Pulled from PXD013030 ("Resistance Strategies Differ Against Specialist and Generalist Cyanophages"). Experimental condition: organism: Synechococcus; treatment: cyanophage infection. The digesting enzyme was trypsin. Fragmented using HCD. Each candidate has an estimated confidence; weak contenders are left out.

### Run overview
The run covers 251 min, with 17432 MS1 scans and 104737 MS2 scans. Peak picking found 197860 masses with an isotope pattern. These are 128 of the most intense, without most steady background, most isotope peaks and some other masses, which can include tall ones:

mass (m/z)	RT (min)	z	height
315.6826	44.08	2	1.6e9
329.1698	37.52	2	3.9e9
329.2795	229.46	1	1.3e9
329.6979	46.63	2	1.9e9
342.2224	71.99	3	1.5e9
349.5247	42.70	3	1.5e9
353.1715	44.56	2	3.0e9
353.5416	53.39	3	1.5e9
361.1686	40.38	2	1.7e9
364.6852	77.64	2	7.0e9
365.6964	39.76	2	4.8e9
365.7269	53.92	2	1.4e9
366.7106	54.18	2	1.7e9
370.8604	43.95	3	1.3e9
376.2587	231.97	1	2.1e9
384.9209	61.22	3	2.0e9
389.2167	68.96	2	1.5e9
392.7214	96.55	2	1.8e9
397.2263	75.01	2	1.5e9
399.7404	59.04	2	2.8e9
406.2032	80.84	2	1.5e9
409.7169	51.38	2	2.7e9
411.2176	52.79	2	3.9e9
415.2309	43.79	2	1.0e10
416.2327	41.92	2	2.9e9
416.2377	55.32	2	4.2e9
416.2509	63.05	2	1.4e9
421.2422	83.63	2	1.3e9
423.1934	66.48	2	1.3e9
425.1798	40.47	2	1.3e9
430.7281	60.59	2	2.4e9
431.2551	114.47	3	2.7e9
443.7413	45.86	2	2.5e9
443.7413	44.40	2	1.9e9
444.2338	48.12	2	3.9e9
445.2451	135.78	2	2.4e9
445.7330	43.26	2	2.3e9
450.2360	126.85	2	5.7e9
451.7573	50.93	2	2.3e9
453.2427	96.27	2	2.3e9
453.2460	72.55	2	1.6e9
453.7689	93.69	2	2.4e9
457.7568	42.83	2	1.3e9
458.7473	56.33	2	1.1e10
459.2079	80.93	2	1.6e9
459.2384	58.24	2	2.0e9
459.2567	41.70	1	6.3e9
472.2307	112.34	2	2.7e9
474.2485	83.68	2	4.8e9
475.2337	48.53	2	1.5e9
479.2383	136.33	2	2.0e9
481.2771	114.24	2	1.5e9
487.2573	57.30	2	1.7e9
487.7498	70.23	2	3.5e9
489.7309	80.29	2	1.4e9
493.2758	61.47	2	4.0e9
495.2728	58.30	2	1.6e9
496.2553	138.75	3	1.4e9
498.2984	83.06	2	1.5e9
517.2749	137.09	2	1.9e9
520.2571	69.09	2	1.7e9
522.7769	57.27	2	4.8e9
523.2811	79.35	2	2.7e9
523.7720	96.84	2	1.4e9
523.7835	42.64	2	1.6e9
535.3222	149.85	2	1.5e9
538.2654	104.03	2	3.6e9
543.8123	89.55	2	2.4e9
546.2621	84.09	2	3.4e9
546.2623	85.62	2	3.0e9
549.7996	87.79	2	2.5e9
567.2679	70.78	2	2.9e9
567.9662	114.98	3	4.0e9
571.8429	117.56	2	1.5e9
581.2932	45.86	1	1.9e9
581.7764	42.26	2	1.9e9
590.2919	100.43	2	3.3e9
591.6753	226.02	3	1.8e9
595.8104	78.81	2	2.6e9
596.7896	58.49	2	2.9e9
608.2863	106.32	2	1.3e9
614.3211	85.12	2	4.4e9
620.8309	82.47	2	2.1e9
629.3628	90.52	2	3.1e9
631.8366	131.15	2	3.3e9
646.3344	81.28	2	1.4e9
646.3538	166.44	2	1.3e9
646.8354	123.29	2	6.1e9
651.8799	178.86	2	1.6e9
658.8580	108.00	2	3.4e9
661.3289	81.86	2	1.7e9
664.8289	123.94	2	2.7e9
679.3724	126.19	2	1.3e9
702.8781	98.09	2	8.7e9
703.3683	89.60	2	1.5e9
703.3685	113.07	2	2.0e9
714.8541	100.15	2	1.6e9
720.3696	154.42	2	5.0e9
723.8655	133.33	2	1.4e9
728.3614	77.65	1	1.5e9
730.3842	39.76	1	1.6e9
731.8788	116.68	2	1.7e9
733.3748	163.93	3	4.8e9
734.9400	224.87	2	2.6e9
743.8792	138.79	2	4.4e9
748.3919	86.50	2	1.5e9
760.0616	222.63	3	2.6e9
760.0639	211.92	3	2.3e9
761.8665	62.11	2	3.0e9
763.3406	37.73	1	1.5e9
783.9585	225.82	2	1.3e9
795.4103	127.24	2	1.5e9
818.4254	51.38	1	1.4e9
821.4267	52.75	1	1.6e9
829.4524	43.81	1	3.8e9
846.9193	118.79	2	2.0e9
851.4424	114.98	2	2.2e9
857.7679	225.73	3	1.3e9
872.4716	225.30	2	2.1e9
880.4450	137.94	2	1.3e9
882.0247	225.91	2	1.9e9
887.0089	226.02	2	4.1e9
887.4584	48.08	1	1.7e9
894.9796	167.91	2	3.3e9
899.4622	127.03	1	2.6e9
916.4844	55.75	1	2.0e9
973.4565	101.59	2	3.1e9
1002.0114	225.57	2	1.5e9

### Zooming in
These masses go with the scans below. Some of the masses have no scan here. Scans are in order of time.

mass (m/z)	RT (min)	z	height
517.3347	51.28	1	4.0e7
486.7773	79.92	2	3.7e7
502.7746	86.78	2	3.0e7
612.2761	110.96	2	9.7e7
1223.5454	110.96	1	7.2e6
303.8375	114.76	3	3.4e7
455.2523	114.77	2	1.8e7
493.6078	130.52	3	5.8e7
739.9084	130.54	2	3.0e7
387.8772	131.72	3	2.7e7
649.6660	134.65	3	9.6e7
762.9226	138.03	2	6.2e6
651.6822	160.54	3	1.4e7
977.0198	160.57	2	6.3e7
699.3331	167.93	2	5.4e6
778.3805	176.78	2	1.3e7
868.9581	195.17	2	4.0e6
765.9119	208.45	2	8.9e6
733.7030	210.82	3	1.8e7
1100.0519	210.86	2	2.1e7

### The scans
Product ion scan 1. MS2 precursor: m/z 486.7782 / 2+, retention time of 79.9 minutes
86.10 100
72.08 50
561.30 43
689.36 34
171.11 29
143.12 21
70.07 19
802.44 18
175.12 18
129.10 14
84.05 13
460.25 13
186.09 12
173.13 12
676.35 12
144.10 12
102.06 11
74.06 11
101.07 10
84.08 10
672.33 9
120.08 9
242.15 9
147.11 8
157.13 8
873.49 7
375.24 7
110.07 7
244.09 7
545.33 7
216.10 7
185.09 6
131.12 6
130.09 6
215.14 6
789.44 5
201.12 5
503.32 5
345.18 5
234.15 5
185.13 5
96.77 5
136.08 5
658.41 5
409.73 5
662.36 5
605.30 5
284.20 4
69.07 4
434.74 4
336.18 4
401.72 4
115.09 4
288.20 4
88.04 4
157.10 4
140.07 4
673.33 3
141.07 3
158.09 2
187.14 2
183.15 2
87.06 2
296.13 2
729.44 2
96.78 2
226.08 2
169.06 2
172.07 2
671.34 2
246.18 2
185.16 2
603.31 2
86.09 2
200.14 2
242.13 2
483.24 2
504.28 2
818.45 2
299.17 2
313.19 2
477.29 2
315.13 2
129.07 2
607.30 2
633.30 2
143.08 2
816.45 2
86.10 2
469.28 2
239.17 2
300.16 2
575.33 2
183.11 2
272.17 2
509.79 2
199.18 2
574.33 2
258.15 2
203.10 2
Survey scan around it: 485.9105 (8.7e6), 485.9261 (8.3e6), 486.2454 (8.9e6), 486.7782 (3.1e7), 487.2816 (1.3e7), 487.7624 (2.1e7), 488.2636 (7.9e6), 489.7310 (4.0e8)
Sequence: VAIQGESLR 0.99
What each peak is:
m/z 86.10: imm(L/I)
m/z 72.08: imm(V)
m/z 561.30: y5
m/z 689.36: y6
m/z 171.11: b2
m/z 143.12: a2
m/z 802.44: y7
m/z 175.12: y1
m/z 84.05: imm(E-H2O)
m/z 186.09: int. QG
m/z 173.13: int. SL-CO
m/z 102.06: imm(E)
m/z 101.07: imm(Q)
m/z 672.33: y6-NH3
m/z 242.15: int. IQ
m/z 157.13: int. AI-CO
m/z 873.49: y8
m/z 375.24: y3
m/z 201.12: int. SL
m/z 345.18: y6(2+)
m/z 185.13: int. AI
m/z 284.20: b3
m/z 336.18: y6-H2O(2+)
m/z 401.72: y7(2+)
m/z 288.20: y2
m/z 673.33: y6-NH3 13C
m/z 158.09: y1-NH3
m/z 671.34: y6-H2O
m/z 504.28: y4
m/z 299.17: int. IQG
m/z 313.19: int. AIQ
m/z 315.13: int. QGE
m/z 469.28: b5
m/z 183.11: int. SL-H2O

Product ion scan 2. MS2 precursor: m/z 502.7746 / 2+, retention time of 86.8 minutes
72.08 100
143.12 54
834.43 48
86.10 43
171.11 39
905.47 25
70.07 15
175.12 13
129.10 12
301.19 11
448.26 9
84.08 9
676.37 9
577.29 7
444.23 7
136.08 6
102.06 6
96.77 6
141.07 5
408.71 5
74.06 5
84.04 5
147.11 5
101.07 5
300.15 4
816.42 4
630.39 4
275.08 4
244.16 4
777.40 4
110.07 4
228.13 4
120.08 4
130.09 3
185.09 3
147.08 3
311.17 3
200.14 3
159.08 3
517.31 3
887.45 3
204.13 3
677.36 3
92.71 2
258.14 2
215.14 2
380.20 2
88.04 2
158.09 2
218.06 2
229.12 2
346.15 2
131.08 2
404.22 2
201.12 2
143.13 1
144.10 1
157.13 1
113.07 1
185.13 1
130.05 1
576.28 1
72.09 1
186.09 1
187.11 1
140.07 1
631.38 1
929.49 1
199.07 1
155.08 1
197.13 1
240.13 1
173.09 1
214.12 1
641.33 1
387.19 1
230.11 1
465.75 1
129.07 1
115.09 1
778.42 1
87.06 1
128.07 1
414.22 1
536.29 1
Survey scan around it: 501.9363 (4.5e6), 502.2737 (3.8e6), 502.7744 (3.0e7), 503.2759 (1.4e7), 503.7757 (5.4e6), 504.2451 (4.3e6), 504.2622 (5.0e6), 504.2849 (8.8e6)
Sequence: VAGTVEFGPK 0.99
What each peak is:
m/z 72.08: imm(V)
m/z 143.12: a2
m/z 834.43: y8
m/z 171.11: b2
m/z 905.47: y9
m/z 70.07: imm(P)
m/z 129.10: y1-H2O
m/z 301.19: y3
m/z 448.26: y4
m/z 84.08: imm(K-NH3)
m/z 676.37: y6
m/z 577.29: y5
m/z 444.23: y9-H2O(2+)
m/z 102.06: imm(E)
m/z 141.07: int. GT-H2O
m/z 408.71: y8-H2O(2+)
m/z 74.06: imm(T)
m/z 84.04: imm(E-H2O)
m/z 147.11: y1
m/z 101.07: int. AG-CO
m/z 816.42: y8-H2O
m/z 244.16: y2
m/z 777.40: y7
m/z 228.13: b3
m/z 120.08: imm(F)
m/z 130.09: y1-NH3
m/z 311.17: b4-H2O
m/z 200.14: a3
m/z 159.08: int. GT
m/z 887.45: y9-H2O
m/z 258.14: int. GTV
m/z 380.20: y7-H2O(2+)
m/z 229.12: int. VE
m/z 131.08: int. GT-CO
m/z 201.12: int. TV
m/z 155.08: int. GP
m/z 240.13: int. GTV-H2O
m/z 387.19: int. GTVE
m/z 230.11: int. AGT
m/z 129.07: int. AG

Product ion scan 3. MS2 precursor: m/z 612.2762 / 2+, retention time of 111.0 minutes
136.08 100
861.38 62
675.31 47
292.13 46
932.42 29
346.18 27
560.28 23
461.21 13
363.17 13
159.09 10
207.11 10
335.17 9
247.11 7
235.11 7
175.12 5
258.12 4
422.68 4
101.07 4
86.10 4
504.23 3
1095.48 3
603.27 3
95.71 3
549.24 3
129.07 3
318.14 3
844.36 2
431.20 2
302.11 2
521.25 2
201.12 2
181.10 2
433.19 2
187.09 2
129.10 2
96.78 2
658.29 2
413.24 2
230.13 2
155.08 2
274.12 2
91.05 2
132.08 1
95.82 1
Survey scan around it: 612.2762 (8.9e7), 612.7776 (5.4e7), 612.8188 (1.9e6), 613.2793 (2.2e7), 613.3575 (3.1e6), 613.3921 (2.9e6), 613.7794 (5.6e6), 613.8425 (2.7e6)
Sequence: GAYAWDVDGNR 0.99
What each peak is:
m/z 136.08: imm(Y)
m/z 861.38: y7
m/z 675.31: y6
m/z 292.13: b3
m/z 932.42: y8
m/z 346.18: y3
m/z 560.28: y5
m/z 461.21: y4
m/z 363.17: b4
m/z 159.09: imm(W)
m/z 207.11: int. AY-CO
m/z 335.17: a4
m/z 235.11: int. AY
m/z 175.12: y1
m/z 258.12: int. AW
m/z 422.68: y7-NH3(2+)
m/z 101.07: a2
m/z 1095.48: y9
m/z 603.27: p-H2O(2+)
m/z 549.24: b5
m/z 129.07: b2
m/z 844.36: y7-NH3
m/z 431.20: y7(2+)
m/z 302.11: int. WD
m/z 521.25: a5
m/z 658.29: y6-NH3
m/z 230.13: int. AW-CO
m/z 274.12: b3-H2O

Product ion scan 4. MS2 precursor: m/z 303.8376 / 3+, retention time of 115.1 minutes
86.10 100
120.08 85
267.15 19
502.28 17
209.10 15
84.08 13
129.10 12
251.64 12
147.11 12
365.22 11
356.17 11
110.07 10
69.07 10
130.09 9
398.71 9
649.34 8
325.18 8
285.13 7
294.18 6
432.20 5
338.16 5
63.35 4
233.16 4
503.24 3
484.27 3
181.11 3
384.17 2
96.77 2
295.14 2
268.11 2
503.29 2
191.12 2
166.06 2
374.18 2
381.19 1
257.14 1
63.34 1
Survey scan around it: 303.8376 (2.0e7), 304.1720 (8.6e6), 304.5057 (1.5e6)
Sequence: IFFHAFK 0.99
What each peak is:
m/z 86.10: imm(L/I)
m/z 120.08: imm(F)
m/z 267.15: int. FF-CO
m/z 502.28: y4
m/z 209.10: int. HA
m/z 84.08: imm(K-NH3)
m/z 129.10: y1-H2O
m/z 251.64: y4(2+)
m/z 147.11: y1
m/z 365.22: y3
m/z 356.17: int. FHA
m/z 110.07: imm(H)
m/z 130.09: y1-NH3
m/z 398.71: y6(2+)
m/z 649.34: y5
m/z 325.18: y5(2+)
m/z 285.13: int. FH
m/z 294.18: y2
m/z 432.20: int. FFH
m/z 233.16: a2
m/z 503.24: int. FFHA
m/z 484.27: y4-H2O
m/z 181.11: int. HA-CO
m/z 295.14: int. FF
m/z 503.29: y4 13C
m/z 257.14: int. FH-CO

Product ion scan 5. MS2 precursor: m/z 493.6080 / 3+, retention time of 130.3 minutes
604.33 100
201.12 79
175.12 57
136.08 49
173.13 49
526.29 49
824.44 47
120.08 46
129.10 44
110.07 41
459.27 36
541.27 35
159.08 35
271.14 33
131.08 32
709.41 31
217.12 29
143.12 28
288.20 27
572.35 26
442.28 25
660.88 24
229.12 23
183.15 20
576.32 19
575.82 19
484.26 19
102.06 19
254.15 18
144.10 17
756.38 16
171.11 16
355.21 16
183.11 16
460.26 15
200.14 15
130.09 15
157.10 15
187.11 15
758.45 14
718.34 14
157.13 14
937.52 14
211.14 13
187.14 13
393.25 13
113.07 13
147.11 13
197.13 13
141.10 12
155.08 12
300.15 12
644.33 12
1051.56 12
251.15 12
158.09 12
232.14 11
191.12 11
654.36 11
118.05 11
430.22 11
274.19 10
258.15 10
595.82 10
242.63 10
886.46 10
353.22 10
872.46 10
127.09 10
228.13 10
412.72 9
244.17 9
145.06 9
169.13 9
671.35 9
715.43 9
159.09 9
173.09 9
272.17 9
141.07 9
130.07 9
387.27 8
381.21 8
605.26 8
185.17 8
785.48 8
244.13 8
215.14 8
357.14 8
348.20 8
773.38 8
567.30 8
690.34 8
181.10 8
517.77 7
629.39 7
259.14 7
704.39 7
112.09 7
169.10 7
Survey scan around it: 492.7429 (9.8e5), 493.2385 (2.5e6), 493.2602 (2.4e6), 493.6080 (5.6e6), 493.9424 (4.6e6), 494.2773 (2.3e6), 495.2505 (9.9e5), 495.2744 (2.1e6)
Sequence: ASLGVNIDHIANVR 0.99
What each peak is:
m/z 604.33: y11(2+)
m/z 175.12: y1
m/z 526.29: y9(2+)
m/z 824.44: y7
m/z 110.07: imm(H)
m/z 459.27: y4
m/z 159.08: b2
m/z 271.14: int. GVN
m/z 131.08: a2
m/z 709.41: y6
m/z 572.35: y5
m/z 660.88: y12(2+)
m/z 576.32: y10(2+) 13C
m/z 575.82: y10(2+)
m/z 254.15: b3-H2O
m/z 355.21: y6(2+)
m/z 460.26: y8-H2O(2+)
m/z 937.52: y8
m/z 1051.56: y9
m/z 158.09: y1-NH3
m/z 274.19: y2
m/z 258.15: int. SLG
m/z 595.82: y11-NH3(2+)
m/z 412.72: y7(2+)
m/z 244.17: a3
m/z 141.07: b2-H2O
m/z 567.30: y10-NH3(2+)
m/z 517.77: y9-NH3(2+)
m/z 704.39: y13(2+)
m/z 112.09: imm(R-NH3)

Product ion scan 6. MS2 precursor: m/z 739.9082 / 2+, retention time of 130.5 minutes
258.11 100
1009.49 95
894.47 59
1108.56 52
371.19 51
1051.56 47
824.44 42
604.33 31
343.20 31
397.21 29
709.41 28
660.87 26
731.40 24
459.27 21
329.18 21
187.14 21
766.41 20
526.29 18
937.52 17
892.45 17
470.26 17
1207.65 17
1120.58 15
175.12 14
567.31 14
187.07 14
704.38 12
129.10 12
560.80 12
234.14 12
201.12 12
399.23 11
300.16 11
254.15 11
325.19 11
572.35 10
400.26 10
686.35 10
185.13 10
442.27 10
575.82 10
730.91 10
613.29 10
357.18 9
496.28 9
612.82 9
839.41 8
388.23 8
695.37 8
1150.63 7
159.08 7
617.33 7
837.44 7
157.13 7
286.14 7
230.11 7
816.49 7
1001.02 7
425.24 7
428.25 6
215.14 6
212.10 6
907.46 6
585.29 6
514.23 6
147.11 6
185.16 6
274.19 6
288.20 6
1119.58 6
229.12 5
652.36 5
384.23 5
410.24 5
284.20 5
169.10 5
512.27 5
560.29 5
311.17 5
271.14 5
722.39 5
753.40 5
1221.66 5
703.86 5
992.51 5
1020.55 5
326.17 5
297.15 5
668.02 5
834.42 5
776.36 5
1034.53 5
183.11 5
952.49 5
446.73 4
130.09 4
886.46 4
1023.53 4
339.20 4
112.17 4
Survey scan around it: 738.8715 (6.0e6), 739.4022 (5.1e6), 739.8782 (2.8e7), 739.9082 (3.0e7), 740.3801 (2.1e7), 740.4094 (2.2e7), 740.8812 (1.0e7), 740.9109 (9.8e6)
The same neutral mass as scan 5, at another charge and at about the same time. The peaks in common include that scan's y7, y8, y9, y9(2+), y10(2+), y11(2+), y12(2+) and y13(2+).
Sequence: ASLGVNIDHIANVR 0.99
What each peak is:
m/z 1051.56: y9
m/z 824.44: y7
m/z 604.33: y11(2+)
m/z 709.41: y6
m/z 660.87: y12(2+)
m/z 731.40: p-NH3(2+)
m/z 459.27: y4
m/z 329.18: b4
m/z 526.29: y9(2+)
m/z 937.52: y8
m/z 1207.65: y11
m/z 175.12: y1
m/z 567.31: y10-NH3(2+)
m/z 704.38: y13(2+)
m/z 254.15: b3-H2O
m/z 572.35: y5
m/z 400.26: a5
m/z 575.82: y10(2+)
m/z 730.91: p-H2O(2+)
m/z 388.23: y3
m/z 1150.63: y10
m/z 159.08: b2
m/z 428.25: b5
m/z 907.46: b9
m/z 274.19: y2
m/z 652.36: y12-NH3(2+)
m/z 384.23: int. LGVN
m/z 410.24: b5-H2O
m/z 311.17: b4-H2O
m/z 271.14: int. GVN
m/z 1020.55: b10
m/z 1034.53: y9-NH3

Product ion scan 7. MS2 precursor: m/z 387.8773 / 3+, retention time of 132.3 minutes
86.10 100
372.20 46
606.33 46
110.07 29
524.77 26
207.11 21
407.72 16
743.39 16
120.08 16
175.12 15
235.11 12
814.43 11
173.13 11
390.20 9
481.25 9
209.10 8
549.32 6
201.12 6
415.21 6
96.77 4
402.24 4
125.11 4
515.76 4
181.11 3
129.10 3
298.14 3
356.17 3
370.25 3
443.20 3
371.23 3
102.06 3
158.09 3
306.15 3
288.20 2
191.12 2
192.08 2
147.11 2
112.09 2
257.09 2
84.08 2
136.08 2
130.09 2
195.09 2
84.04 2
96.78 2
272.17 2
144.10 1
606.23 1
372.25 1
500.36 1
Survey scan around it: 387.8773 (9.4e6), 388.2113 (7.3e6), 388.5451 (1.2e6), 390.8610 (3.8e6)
Sequence: LSFAHGFNIR 0.99
What each peak is:
m/z 86.10: imm(L/I)
m/z 372.20: y6(2+)
m/z 606.33: y5
m/z 110.07: imm(H)
m/z 524.77: y9(2+)
m/z 207.11: int. SF-CO
m/z 407.72: y7(2+)
m/z 743.39: y6
m/z 120.08: imm(F)
m/z 175.12: y1
m/z 235.11: int. SF
m/z 814.43: y7
m/z 173.13: a2
m/z 481.25: y8(2+)
m/z 209.10: int. AH
m/z 549.32: y4
m/z 201.12: b2
m/z 402.24: y3
m/z 515.76: y9-H2O(2+)
m/z 181.11: int. AH-CO
m/z 356.17: int. FAH
m/z 443.20: int. SFAH
m/z 158.09: y1-NH3
m/z 306.15: int. SFA
m/z 288.20: y2
m/z 112.09: imm(R-NH3)
m/z 195.09: int. HG

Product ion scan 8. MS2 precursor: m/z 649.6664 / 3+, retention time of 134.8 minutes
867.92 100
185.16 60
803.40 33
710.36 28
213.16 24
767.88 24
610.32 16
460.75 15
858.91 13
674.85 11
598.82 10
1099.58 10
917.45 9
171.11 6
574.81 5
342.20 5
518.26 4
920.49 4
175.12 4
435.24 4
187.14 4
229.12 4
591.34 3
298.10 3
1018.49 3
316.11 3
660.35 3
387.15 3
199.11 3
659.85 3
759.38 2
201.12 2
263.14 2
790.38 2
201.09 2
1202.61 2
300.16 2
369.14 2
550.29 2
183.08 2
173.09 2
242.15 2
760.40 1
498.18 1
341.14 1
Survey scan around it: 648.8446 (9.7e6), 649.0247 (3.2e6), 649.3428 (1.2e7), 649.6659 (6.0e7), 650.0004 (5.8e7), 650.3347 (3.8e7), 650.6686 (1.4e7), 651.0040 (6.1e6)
Sequence: no peptide assigned

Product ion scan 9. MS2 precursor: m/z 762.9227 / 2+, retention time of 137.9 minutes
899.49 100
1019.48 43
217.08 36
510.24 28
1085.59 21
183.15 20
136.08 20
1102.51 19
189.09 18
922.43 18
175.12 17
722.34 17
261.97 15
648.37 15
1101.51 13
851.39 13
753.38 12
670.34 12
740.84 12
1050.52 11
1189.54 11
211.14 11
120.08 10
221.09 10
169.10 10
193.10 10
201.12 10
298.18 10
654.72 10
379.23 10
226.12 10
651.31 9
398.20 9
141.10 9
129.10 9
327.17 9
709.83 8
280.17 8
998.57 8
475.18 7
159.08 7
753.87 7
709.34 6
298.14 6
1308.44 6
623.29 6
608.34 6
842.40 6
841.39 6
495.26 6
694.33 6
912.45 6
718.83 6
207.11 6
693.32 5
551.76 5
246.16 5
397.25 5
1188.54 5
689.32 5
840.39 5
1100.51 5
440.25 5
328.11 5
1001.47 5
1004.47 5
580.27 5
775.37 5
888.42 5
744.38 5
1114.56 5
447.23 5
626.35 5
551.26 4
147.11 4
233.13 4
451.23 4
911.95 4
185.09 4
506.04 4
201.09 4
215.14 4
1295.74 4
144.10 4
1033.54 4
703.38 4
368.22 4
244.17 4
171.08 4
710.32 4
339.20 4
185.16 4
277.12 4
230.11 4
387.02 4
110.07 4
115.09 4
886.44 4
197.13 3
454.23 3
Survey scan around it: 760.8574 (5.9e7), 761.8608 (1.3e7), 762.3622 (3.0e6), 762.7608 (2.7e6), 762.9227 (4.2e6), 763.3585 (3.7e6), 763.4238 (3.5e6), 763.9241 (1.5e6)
Sequence: TGAPISVPVGEATLGR 0.99
What each peak is:
m/z 899.49: y9
m/z 1085.59: y11
m/z 175.12: y1
m/z 648.37: y13(2+)
m/z 298.18: int. PIS
m/z 226.12: int. GAP
m/z 327.17: b4
m/z 280.17: int. PIS-H2O
m/z 998.57: y10
m/z 159.08: b2
m/z 608.34: b7-H2O
m/z 397.25: int. PISV
m/z 440.25: b5
m/z 626.35: b7
m/z 1295.74: y13
m/z 703.38: y7
m/z 339.20: int. GAPI
m/z 230.11: b3
m/z 454.23: int. PVGEA

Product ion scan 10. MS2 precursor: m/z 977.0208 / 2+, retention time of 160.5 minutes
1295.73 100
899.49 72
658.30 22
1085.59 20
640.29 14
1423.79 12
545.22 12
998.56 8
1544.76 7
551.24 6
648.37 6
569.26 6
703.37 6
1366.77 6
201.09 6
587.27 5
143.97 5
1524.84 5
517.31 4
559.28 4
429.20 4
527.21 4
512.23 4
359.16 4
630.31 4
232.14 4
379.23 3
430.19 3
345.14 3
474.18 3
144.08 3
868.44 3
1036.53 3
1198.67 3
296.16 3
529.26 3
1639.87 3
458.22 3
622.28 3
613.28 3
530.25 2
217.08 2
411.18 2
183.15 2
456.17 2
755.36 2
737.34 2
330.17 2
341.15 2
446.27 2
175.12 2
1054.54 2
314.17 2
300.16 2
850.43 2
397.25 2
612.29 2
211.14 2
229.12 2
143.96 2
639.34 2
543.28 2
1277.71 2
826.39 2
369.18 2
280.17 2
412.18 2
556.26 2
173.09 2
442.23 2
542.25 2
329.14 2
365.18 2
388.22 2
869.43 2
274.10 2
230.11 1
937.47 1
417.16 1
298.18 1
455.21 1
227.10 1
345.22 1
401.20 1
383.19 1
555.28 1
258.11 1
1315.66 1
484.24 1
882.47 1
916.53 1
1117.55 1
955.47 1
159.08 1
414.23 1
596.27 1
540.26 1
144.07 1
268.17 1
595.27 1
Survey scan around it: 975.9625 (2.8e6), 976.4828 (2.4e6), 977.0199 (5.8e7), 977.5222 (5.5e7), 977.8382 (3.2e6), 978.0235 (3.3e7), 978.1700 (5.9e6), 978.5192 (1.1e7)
Relative to scan 9, this peptide measures about 428.20 Da heavier. Recurring here: that scan's y1, y7, y9, y10, y11, y13 and y13(2+). Moved by the same mass: scan 9's b2 to 587.27 (b6 here), b3 to 658.30 (b7 here), b4 to 755.36 (b8 here), b5 to 868.44 (b9 here), b7 to 1054.54 (b11 here).
Sequence: EALDTGAPISVPVGEATLGR 0.99
What each peak is:
m/z 1295.73: y13
m/z 899.49: y9
m/z 658.30: b7
m/z 1085.59: y11
m/z 640.29: b7-H2O
m/z 1423.79: y15
m/z 998.56: y10
m/z 648.37: y13(2+)
m/z 569.26: b6-H2O
m/z 703.37: y7
m/z 1366.77: y14
m/z 201.09: b2
m/z 587.27: b6
m/z 1524.84: y16
m/z 517.31: y5
m/z 559.28: a6
m/z 429.20: b4
m/z 512.23: b5-H2O
m/z 359.16: int. GEAT
m/z 630.31: a7
m/z 232.14: y2
m/z 345.14: int. DTGA
m/z 868.44: b9
m/z 1036.53: b11-H2O
m/z 1198.67: y12
m/z 296.16: b3-H2O
m/z 1639.87: y17
m/z 530.25: b5
m/z 217.08: int. DT
m/z 411.18: b4-H2O
m/z 183.15: int. PI-CO
m/z 755.36: b8
m/z 737.34: b8-H2O
m/z 330.17: int. LDT
m/z 446.27: y4
m/z 175.12: y1
m/z 1054.54: b11
m/z 314.17: b3
m/z 300.16: int. ALD
m/z 850.43: b9-H2O
m/z 397.25: int. PISV
m/z 211.14: int. PI
m/z 229.12: int. LD
m/z 1277.71: y13-H2O
m/z 280.17: int. PIS-H2O
m/z 173.09: a2
m/z 869.43: b9 13C
m/z 274.10: int. DTG
m/z 230.11: int. TGA
m/z 937.47: b10-H2O
m/z 298.18: int. PIS
m/z 345.22: y3
m/z 401.20: a4
m/z 383.19: int. PVGE
m/z 555.28: int. PVGEAT
m/z 258.11: int. GEA
m/z 882.47: y9-NH3
m/z 955.47: b10
m/z 159.08: int. TG

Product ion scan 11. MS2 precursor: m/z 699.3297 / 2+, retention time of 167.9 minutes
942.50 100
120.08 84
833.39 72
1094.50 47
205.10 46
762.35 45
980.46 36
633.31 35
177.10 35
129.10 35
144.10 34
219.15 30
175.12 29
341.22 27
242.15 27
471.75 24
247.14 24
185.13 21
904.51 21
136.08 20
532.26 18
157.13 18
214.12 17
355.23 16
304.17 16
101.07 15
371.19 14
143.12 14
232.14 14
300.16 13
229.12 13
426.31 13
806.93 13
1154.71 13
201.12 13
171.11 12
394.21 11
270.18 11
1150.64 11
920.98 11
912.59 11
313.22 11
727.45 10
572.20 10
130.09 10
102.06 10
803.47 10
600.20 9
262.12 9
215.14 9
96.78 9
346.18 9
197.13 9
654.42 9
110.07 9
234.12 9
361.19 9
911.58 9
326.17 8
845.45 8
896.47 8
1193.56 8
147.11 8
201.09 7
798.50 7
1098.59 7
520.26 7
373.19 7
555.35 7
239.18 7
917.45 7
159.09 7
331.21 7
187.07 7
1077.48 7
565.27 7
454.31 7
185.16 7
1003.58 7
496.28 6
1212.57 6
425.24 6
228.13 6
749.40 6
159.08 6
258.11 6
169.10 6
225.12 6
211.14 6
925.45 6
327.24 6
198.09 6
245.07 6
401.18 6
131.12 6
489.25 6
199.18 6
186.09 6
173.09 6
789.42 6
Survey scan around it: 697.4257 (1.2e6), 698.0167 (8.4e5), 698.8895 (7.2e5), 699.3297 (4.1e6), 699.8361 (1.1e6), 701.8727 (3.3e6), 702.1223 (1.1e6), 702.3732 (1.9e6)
Sequence: GFVNFAETWNGR 0.90
What each peak is:
m/z 120.08: imm(F)
m/z 833.39: y7
m/z 1094.50: y9
m/z 205.10: b2
m/z 762.35: y6
m/z 980.46: y8
m/z 633.31: y5
m/z 177.10: a2
m/z 175.12: y1
m/z 532.26: y4
m/z 304.17: b3
m/z 232.14: y2
m/z 102.06: imm(E)
m/z 346.18: y3
m/z 361.19: int. FVN
m/z 1193.56: y10
m/z 159.09: imm(W)
m/z 1077.48: y9-NH3
m/z 565.27: b5
m/z 401.18: b4-NH3

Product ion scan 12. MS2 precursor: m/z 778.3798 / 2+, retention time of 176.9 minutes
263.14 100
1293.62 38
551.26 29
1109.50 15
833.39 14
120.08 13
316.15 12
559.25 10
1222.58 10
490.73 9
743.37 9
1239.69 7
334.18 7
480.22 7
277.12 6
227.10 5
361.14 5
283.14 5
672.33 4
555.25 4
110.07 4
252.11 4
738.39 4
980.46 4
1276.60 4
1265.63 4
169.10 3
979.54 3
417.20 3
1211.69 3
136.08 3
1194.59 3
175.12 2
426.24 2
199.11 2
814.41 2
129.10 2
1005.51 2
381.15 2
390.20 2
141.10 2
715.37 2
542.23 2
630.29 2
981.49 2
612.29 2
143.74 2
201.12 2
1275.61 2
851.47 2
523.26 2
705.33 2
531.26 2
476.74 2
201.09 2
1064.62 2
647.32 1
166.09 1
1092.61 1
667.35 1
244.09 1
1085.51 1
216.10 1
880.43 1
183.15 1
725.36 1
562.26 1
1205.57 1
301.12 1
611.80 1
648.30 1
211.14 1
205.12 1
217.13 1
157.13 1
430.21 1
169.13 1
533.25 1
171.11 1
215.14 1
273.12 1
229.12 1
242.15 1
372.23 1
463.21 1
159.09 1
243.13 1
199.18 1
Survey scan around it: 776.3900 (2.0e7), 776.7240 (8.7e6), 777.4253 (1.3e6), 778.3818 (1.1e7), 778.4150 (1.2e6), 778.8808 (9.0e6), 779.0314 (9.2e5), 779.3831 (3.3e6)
Sequence: HNEVAPGQFEIAPF 0.99
What each peak is:
m/z 263.14: y2
m/z 1293.62: b12
m/z 551.26: b5
m/z 1109.50: b10
m/z 833.39: b8
m/z 120.08: imm(F)
m/z 559.25: int. PGQFE
m/z 1222.58: b11
m/z 490.73: b9(2+)
m/z 334.18: y3
m/z 480.22: b4
m/z 277.12: int. FE
m/z 283.14: int. PGQ
m/z 672.33: int. PGQFEI
m/z 555.25: b10(2+)
m/z 110.07: imm(H)
m/z 252.11: b2
m/z 980.46: b9
m/z 1276.60: b12-NH3
m/z 1265.63: a12
m/z 169.10: int. AP
m/z 417.20: b8(2+)
m/z 1194.59: a11
m/z 1005.51: y9
m/z 381.15: b3
m/z 390.20: int. FEI
m/z 141.10: int. AP-CO
m/z 612.29: b11(2+) 13C
m/z 201.12: int. EV-CO
m/z 1275.61: b12-H2O
m/z 523.26: a5
m/z 705.33: b7
m/z 647.32: b12(2+)
m/z 166.09: y1
m/z 244.09: int. NE
m/z 216.10: int. NE-CO
m/z 611.80: b11(2+)
m/z 648.30: b6
m/z 430.21: int. PGQF
m/z 533.25: b5-H2O
m/z 171.11: int. VA
m/z 215.14: int. EI-CO
m/z 229.12: int. EV
m/z 243.13: int. EI

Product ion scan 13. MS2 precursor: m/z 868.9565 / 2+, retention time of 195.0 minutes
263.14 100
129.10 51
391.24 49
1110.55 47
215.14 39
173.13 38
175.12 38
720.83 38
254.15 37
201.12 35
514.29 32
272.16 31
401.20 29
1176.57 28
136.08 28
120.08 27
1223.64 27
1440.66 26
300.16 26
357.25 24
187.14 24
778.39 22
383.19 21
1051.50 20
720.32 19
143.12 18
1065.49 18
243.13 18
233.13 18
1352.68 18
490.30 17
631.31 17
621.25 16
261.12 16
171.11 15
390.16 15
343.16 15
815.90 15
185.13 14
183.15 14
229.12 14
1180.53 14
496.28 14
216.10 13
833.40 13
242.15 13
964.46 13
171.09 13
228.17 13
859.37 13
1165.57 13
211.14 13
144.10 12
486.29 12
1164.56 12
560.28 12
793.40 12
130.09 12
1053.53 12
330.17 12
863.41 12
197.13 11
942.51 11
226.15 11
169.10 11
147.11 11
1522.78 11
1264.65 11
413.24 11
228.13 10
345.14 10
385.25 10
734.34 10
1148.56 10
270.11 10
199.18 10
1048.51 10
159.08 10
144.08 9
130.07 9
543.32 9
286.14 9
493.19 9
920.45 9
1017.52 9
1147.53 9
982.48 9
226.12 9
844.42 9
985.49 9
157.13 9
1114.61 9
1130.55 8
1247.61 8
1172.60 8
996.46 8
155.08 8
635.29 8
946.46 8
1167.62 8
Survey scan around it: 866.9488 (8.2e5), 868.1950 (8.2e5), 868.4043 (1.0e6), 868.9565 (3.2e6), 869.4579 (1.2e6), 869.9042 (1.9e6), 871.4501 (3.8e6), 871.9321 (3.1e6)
Sequence: ITGLELGADDYVVKPF 0.99
What each peak is:
m/z 263.14: y2
m/z 391.24: y3
m/z 1110.55: y10
m/z 215.14: b2
m/z 254.15: b3-H2O
m/z 514.29: b5
m/z 272.16: b3
m/z 401.20: int. TGLE
m/z 136.08: imm(Y)
m/z 120.08: imm(F)
m/z 1223.64: y11
m/z 300.16: int. GLE
m/z 357.25: a4
m/z 187.14: a2
m/z 1352.68: y12
m/z 490.30: y4
m/z 496.28: b5-H2O
m/z 242.15: int. LGA
m/z 486.29: a5
m/z 1053.53: y9
m/z 197.13: b2-H2O
m/z 1522.78: y14
m/z 413.24: int. GLEL
m/z 385.25: b4
m/z 1148.56: b11
m/z 493.19: int. DDYV
m/z 982.48: y8
m/z 985.49: b10
m/z 1130.55: b11-H2O
m/z 1247.61: b12

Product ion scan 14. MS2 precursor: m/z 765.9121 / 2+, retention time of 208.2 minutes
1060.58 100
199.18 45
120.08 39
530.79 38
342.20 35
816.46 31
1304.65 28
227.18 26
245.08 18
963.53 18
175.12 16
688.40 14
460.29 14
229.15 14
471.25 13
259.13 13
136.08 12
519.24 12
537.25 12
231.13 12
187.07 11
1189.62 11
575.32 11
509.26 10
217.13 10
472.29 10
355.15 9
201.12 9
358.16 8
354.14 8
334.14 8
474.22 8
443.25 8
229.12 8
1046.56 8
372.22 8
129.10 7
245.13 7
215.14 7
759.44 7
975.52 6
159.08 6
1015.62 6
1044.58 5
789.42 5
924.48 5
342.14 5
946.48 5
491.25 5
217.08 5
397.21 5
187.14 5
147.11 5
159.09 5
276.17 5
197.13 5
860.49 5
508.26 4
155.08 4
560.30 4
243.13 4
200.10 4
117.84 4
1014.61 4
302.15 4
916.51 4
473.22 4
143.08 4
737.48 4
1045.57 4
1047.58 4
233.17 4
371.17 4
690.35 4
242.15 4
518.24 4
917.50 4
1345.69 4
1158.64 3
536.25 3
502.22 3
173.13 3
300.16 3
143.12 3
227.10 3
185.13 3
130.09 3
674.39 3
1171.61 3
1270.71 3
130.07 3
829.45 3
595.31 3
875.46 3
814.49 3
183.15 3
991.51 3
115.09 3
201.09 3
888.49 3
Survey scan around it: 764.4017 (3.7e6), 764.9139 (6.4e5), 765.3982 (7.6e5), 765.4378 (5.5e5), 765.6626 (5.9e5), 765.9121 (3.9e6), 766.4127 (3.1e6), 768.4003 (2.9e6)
Sequence: LLDEPFGALDALTR 0.99
What each peak is:
m/z 1060.58: y10
m/z 199.18: a2
m/z 120.08: imm(F)
m/z 530.79: y10(2+)
m/z 342.20: b3
m/z 816.46: y8
m/z 1304.65: y12
m/z 227.18: b2
m/z 245.08: int. DE
m/z 963.53: y9
m/z 175.12: y1
m/z 688.40: y6
m/z 460.29: y4
m/z 471.25: b4
m/z 187.07: int. DA
m/z 1189.62: y11
m/z 575.32: y5
m/z 217.13: int. PF-CO
m/z 201.12: int. LD-CO
m/z 358.16: int. LDE
m/z 443.25: a4
m/z 229.12: int. LD
m/z 245.13: int. PF
m/z 215.14: int. LT
m/z 759.44: y7
m/z 159.08: int. DA-CO
m/z 217.08: int. DE-CO
m/z 187.14: int. LT-CO
m/z 276.17: y2
m/z 197.13: int. LT-H2O
m/z 302.15: int. PFG
m/z 242.15: int. GAL
m/z 300.16: int. ALD
m/z 227.10: int. EP
m/z 185.13: int. AL
m/z 1171.61: y11-H2O
m/z 595.31: y11(2+)

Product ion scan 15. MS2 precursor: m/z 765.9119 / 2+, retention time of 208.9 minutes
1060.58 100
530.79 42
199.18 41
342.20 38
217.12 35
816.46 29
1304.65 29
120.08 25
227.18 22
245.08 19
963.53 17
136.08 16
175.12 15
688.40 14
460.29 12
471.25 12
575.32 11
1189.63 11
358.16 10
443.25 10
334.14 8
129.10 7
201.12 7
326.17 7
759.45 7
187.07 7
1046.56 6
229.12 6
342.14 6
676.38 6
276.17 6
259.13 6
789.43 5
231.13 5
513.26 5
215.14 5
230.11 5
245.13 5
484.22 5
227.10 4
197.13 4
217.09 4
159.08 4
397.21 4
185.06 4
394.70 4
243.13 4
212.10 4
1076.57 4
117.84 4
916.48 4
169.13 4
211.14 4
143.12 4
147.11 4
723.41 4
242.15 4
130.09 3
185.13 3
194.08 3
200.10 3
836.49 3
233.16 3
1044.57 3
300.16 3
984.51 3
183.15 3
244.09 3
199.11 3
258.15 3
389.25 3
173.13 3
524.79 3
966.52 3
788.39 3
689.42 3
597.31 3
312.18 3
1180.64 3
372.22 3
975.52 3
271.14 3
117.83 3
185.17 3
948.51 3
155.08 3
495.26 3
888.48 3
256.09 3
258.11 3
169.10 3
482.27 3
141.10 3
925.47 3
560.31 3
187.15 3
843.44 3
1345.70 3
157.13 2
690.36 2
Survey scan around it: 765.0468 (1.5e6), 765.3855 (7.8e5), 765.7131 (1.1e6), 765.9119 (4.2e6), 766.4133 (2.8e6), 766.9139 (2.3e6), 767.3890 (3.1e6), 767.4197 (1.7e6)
The same precursor as scan 14. The peaks in common include that scan's y5, y6, y8, y9, y10, y10(2+), y11 and y12.
Sequence: LLDEPFGALDALTR 0.99
What each peak is:
m/z 1060.58: y10
m/z 530.79: y10(2+)
m/z 199.18: a2
m/z 342.20: b3
m/z 816.46: y8
m/z 1304.65: y12
m/z 120.08: imm(F)
m/z 227.18: b2
m/z 245.08: int. DE
m/z 963.53: y9
m/z 175.12: y1
m/z 688.40: y6
m/z 460.29: y4
m/z 471.25: b4
m/z 575.32: y5
m/z 1189.63: y11
m/z 358.16: int. LDE
m/z 443.25: a4
m/z 201.12: int. LD-CO
m/z 187.07: int. DA
m/z 229.12: int. LD
m/z 342.14: int. DEP
m/z 276.17: y2
m/z 215.14: int. LT
m/z 245.13: int. PF
m/z 227.10: int. EP
m/z 197.13: int. LT-H2O
m/z 217.09: int. DE-CO
m/z 159.08: int. DA-CO
m/z 242.15: int. GAL
m/z 185.13: int. AL
m/z 300.16: int. ALD
m/z 199.11: int. EP-CO
m/z 389.25: y3
m/z 689.42: y6 13C
m/z 482.27: y9(2+)
m/z 187.15: int. LT-CO
m/z 157.13: int. AL-CO

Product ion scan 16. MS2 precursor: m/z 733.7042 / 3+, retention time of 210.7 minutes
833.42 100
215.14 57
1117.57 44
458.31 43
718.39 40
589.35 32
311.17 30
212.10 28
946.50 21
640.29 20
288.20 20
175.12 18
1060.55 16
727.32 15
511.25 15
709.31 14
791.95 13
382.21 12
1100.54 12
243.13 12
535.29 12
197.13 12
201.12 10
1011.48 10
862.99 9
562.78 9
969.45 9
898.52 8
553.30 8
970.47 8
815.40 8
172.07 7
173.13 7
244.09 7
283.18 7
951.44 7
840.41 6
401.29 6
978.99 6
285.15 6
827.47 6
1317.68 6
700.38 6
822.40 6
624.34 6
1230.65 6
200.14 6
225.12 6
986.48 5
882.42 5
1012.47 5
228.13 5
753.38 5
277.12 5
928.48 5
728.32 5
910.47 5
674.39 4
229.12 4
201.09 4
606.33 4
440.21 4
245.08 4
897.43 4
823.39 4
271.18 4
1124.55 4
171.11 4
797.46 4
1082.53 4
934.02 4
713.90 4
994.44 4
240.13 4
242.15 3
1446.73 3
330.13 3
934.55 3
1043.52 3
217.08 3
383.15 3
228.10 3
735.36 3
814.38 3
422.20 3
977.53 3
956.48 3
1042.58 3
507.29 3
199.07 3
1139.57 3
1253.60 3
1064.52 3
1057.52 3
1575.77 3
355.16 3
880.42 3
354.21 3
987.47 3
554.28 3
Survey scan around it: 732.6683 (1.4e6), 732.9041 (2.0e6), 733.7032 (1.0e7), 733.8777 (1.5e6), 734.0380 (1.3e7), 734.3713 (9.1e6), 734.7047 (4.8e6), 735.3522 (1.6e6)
Sequence: EIPNVAEESLGNLDEMGIIR 0.99
What each peak is:
m/z 833.42: y7
m/z 215.14: a2
m/z 1117.57: y10
m/z 458.31: y4
m/z 718.39: y6
m/z 589.35: y5
m/z 311.17: int. PNV
m/z 212.10: int. PN
m/z 946.50: y8
m/z 640.29: int. PNVAEE
m/z 288.20: y2
m/z 175.12: y1
m/z 1060.55: y9
m/z 511.25: int. PNVAE
m/z 382.21: int. PNVA
m/z 1100.54: y10-NH3
m/z 243.13: b2
m/z 535.29: b5-H2O
m/z 201.12: int. SL
m/z 969.45: b9
m/z 553.30: b5
m/z 970.47: b9 13C
m/z 815.40: y7-H2O
m/z 172.07: int. GN
m/z 173.13: int. SL-CO
m/z 951.44: b9-H2O
m/z 401.29: y3
m/z 978.99: y18(2+)
m/z 285.15: int. NVA
m/z 1317.68: y12
m/z 700.38: y6-H2O
m/z 624.34: b6
m/z 1230.65: y11
m/z 200.14: int. NL-CO
m/z 225.12: b2-H2O
m/z 882.42: b8
m/z 228.13: int. NL
m/z 753.38: b7
m/z 229.12: int. LD
m/z 201.09: int. AE
m/z 606.33: b6-H2O
m/z 245.08: int. DE
m/z 271.18: y2-NH3
m/z 171.11: int. VA
m/z 1082.53: b10
m/z 1446.73: y13
m/z 330.13: int. AEE
m/z 1043.52: y9-NH3
m/z 217.08: int. ES
m/z 735.36: b7-H2O
m/z 199.07: int. ES-H2O
m/z 1139.57: b11
m/z 1253.60: b12
m/z 1064.52: b10-H2O
m/z 1575.77: y14

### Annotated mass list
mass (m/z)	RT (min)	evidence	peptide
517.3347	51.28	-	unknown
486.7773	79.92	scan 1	VAIQGESLR
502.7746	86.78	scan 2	VAGTVEFGPK
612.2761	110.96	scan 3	GAYAWDVDGNR
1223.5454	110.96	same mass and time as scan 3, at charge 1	GAYAWDVDGNR
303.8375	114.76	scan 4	IFFHAFK
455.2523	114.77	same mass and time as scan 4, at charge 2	IFFHAFK
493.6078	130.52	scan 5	ASLGVNIDHIANVR
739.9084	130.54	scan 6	ASLGVNIDHIANVR
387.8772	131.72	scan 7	LSFAHGFNIR
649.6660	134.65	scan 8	unknown
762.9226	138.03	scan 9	TGAPISVPVGEATLGR
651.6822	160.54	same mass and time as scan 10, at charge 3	EALDTGAPISVPVGEATLGR
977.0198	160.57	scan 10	EALDTGAPISVPVGEATLGR
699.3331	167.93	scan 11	GFVNFAETWNGR
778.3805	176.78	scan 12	HNEVAPGQFEIAPF
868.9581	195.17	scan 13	ITGLELGADDYVVKPF
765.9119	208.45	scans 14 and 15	LLDEPFGALDALTR
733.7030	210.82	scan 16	EIPNVAEESLGNLDEMGIIR
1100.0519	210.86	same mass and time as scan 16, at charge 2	EIPNVAEESLGNLDEMGIIR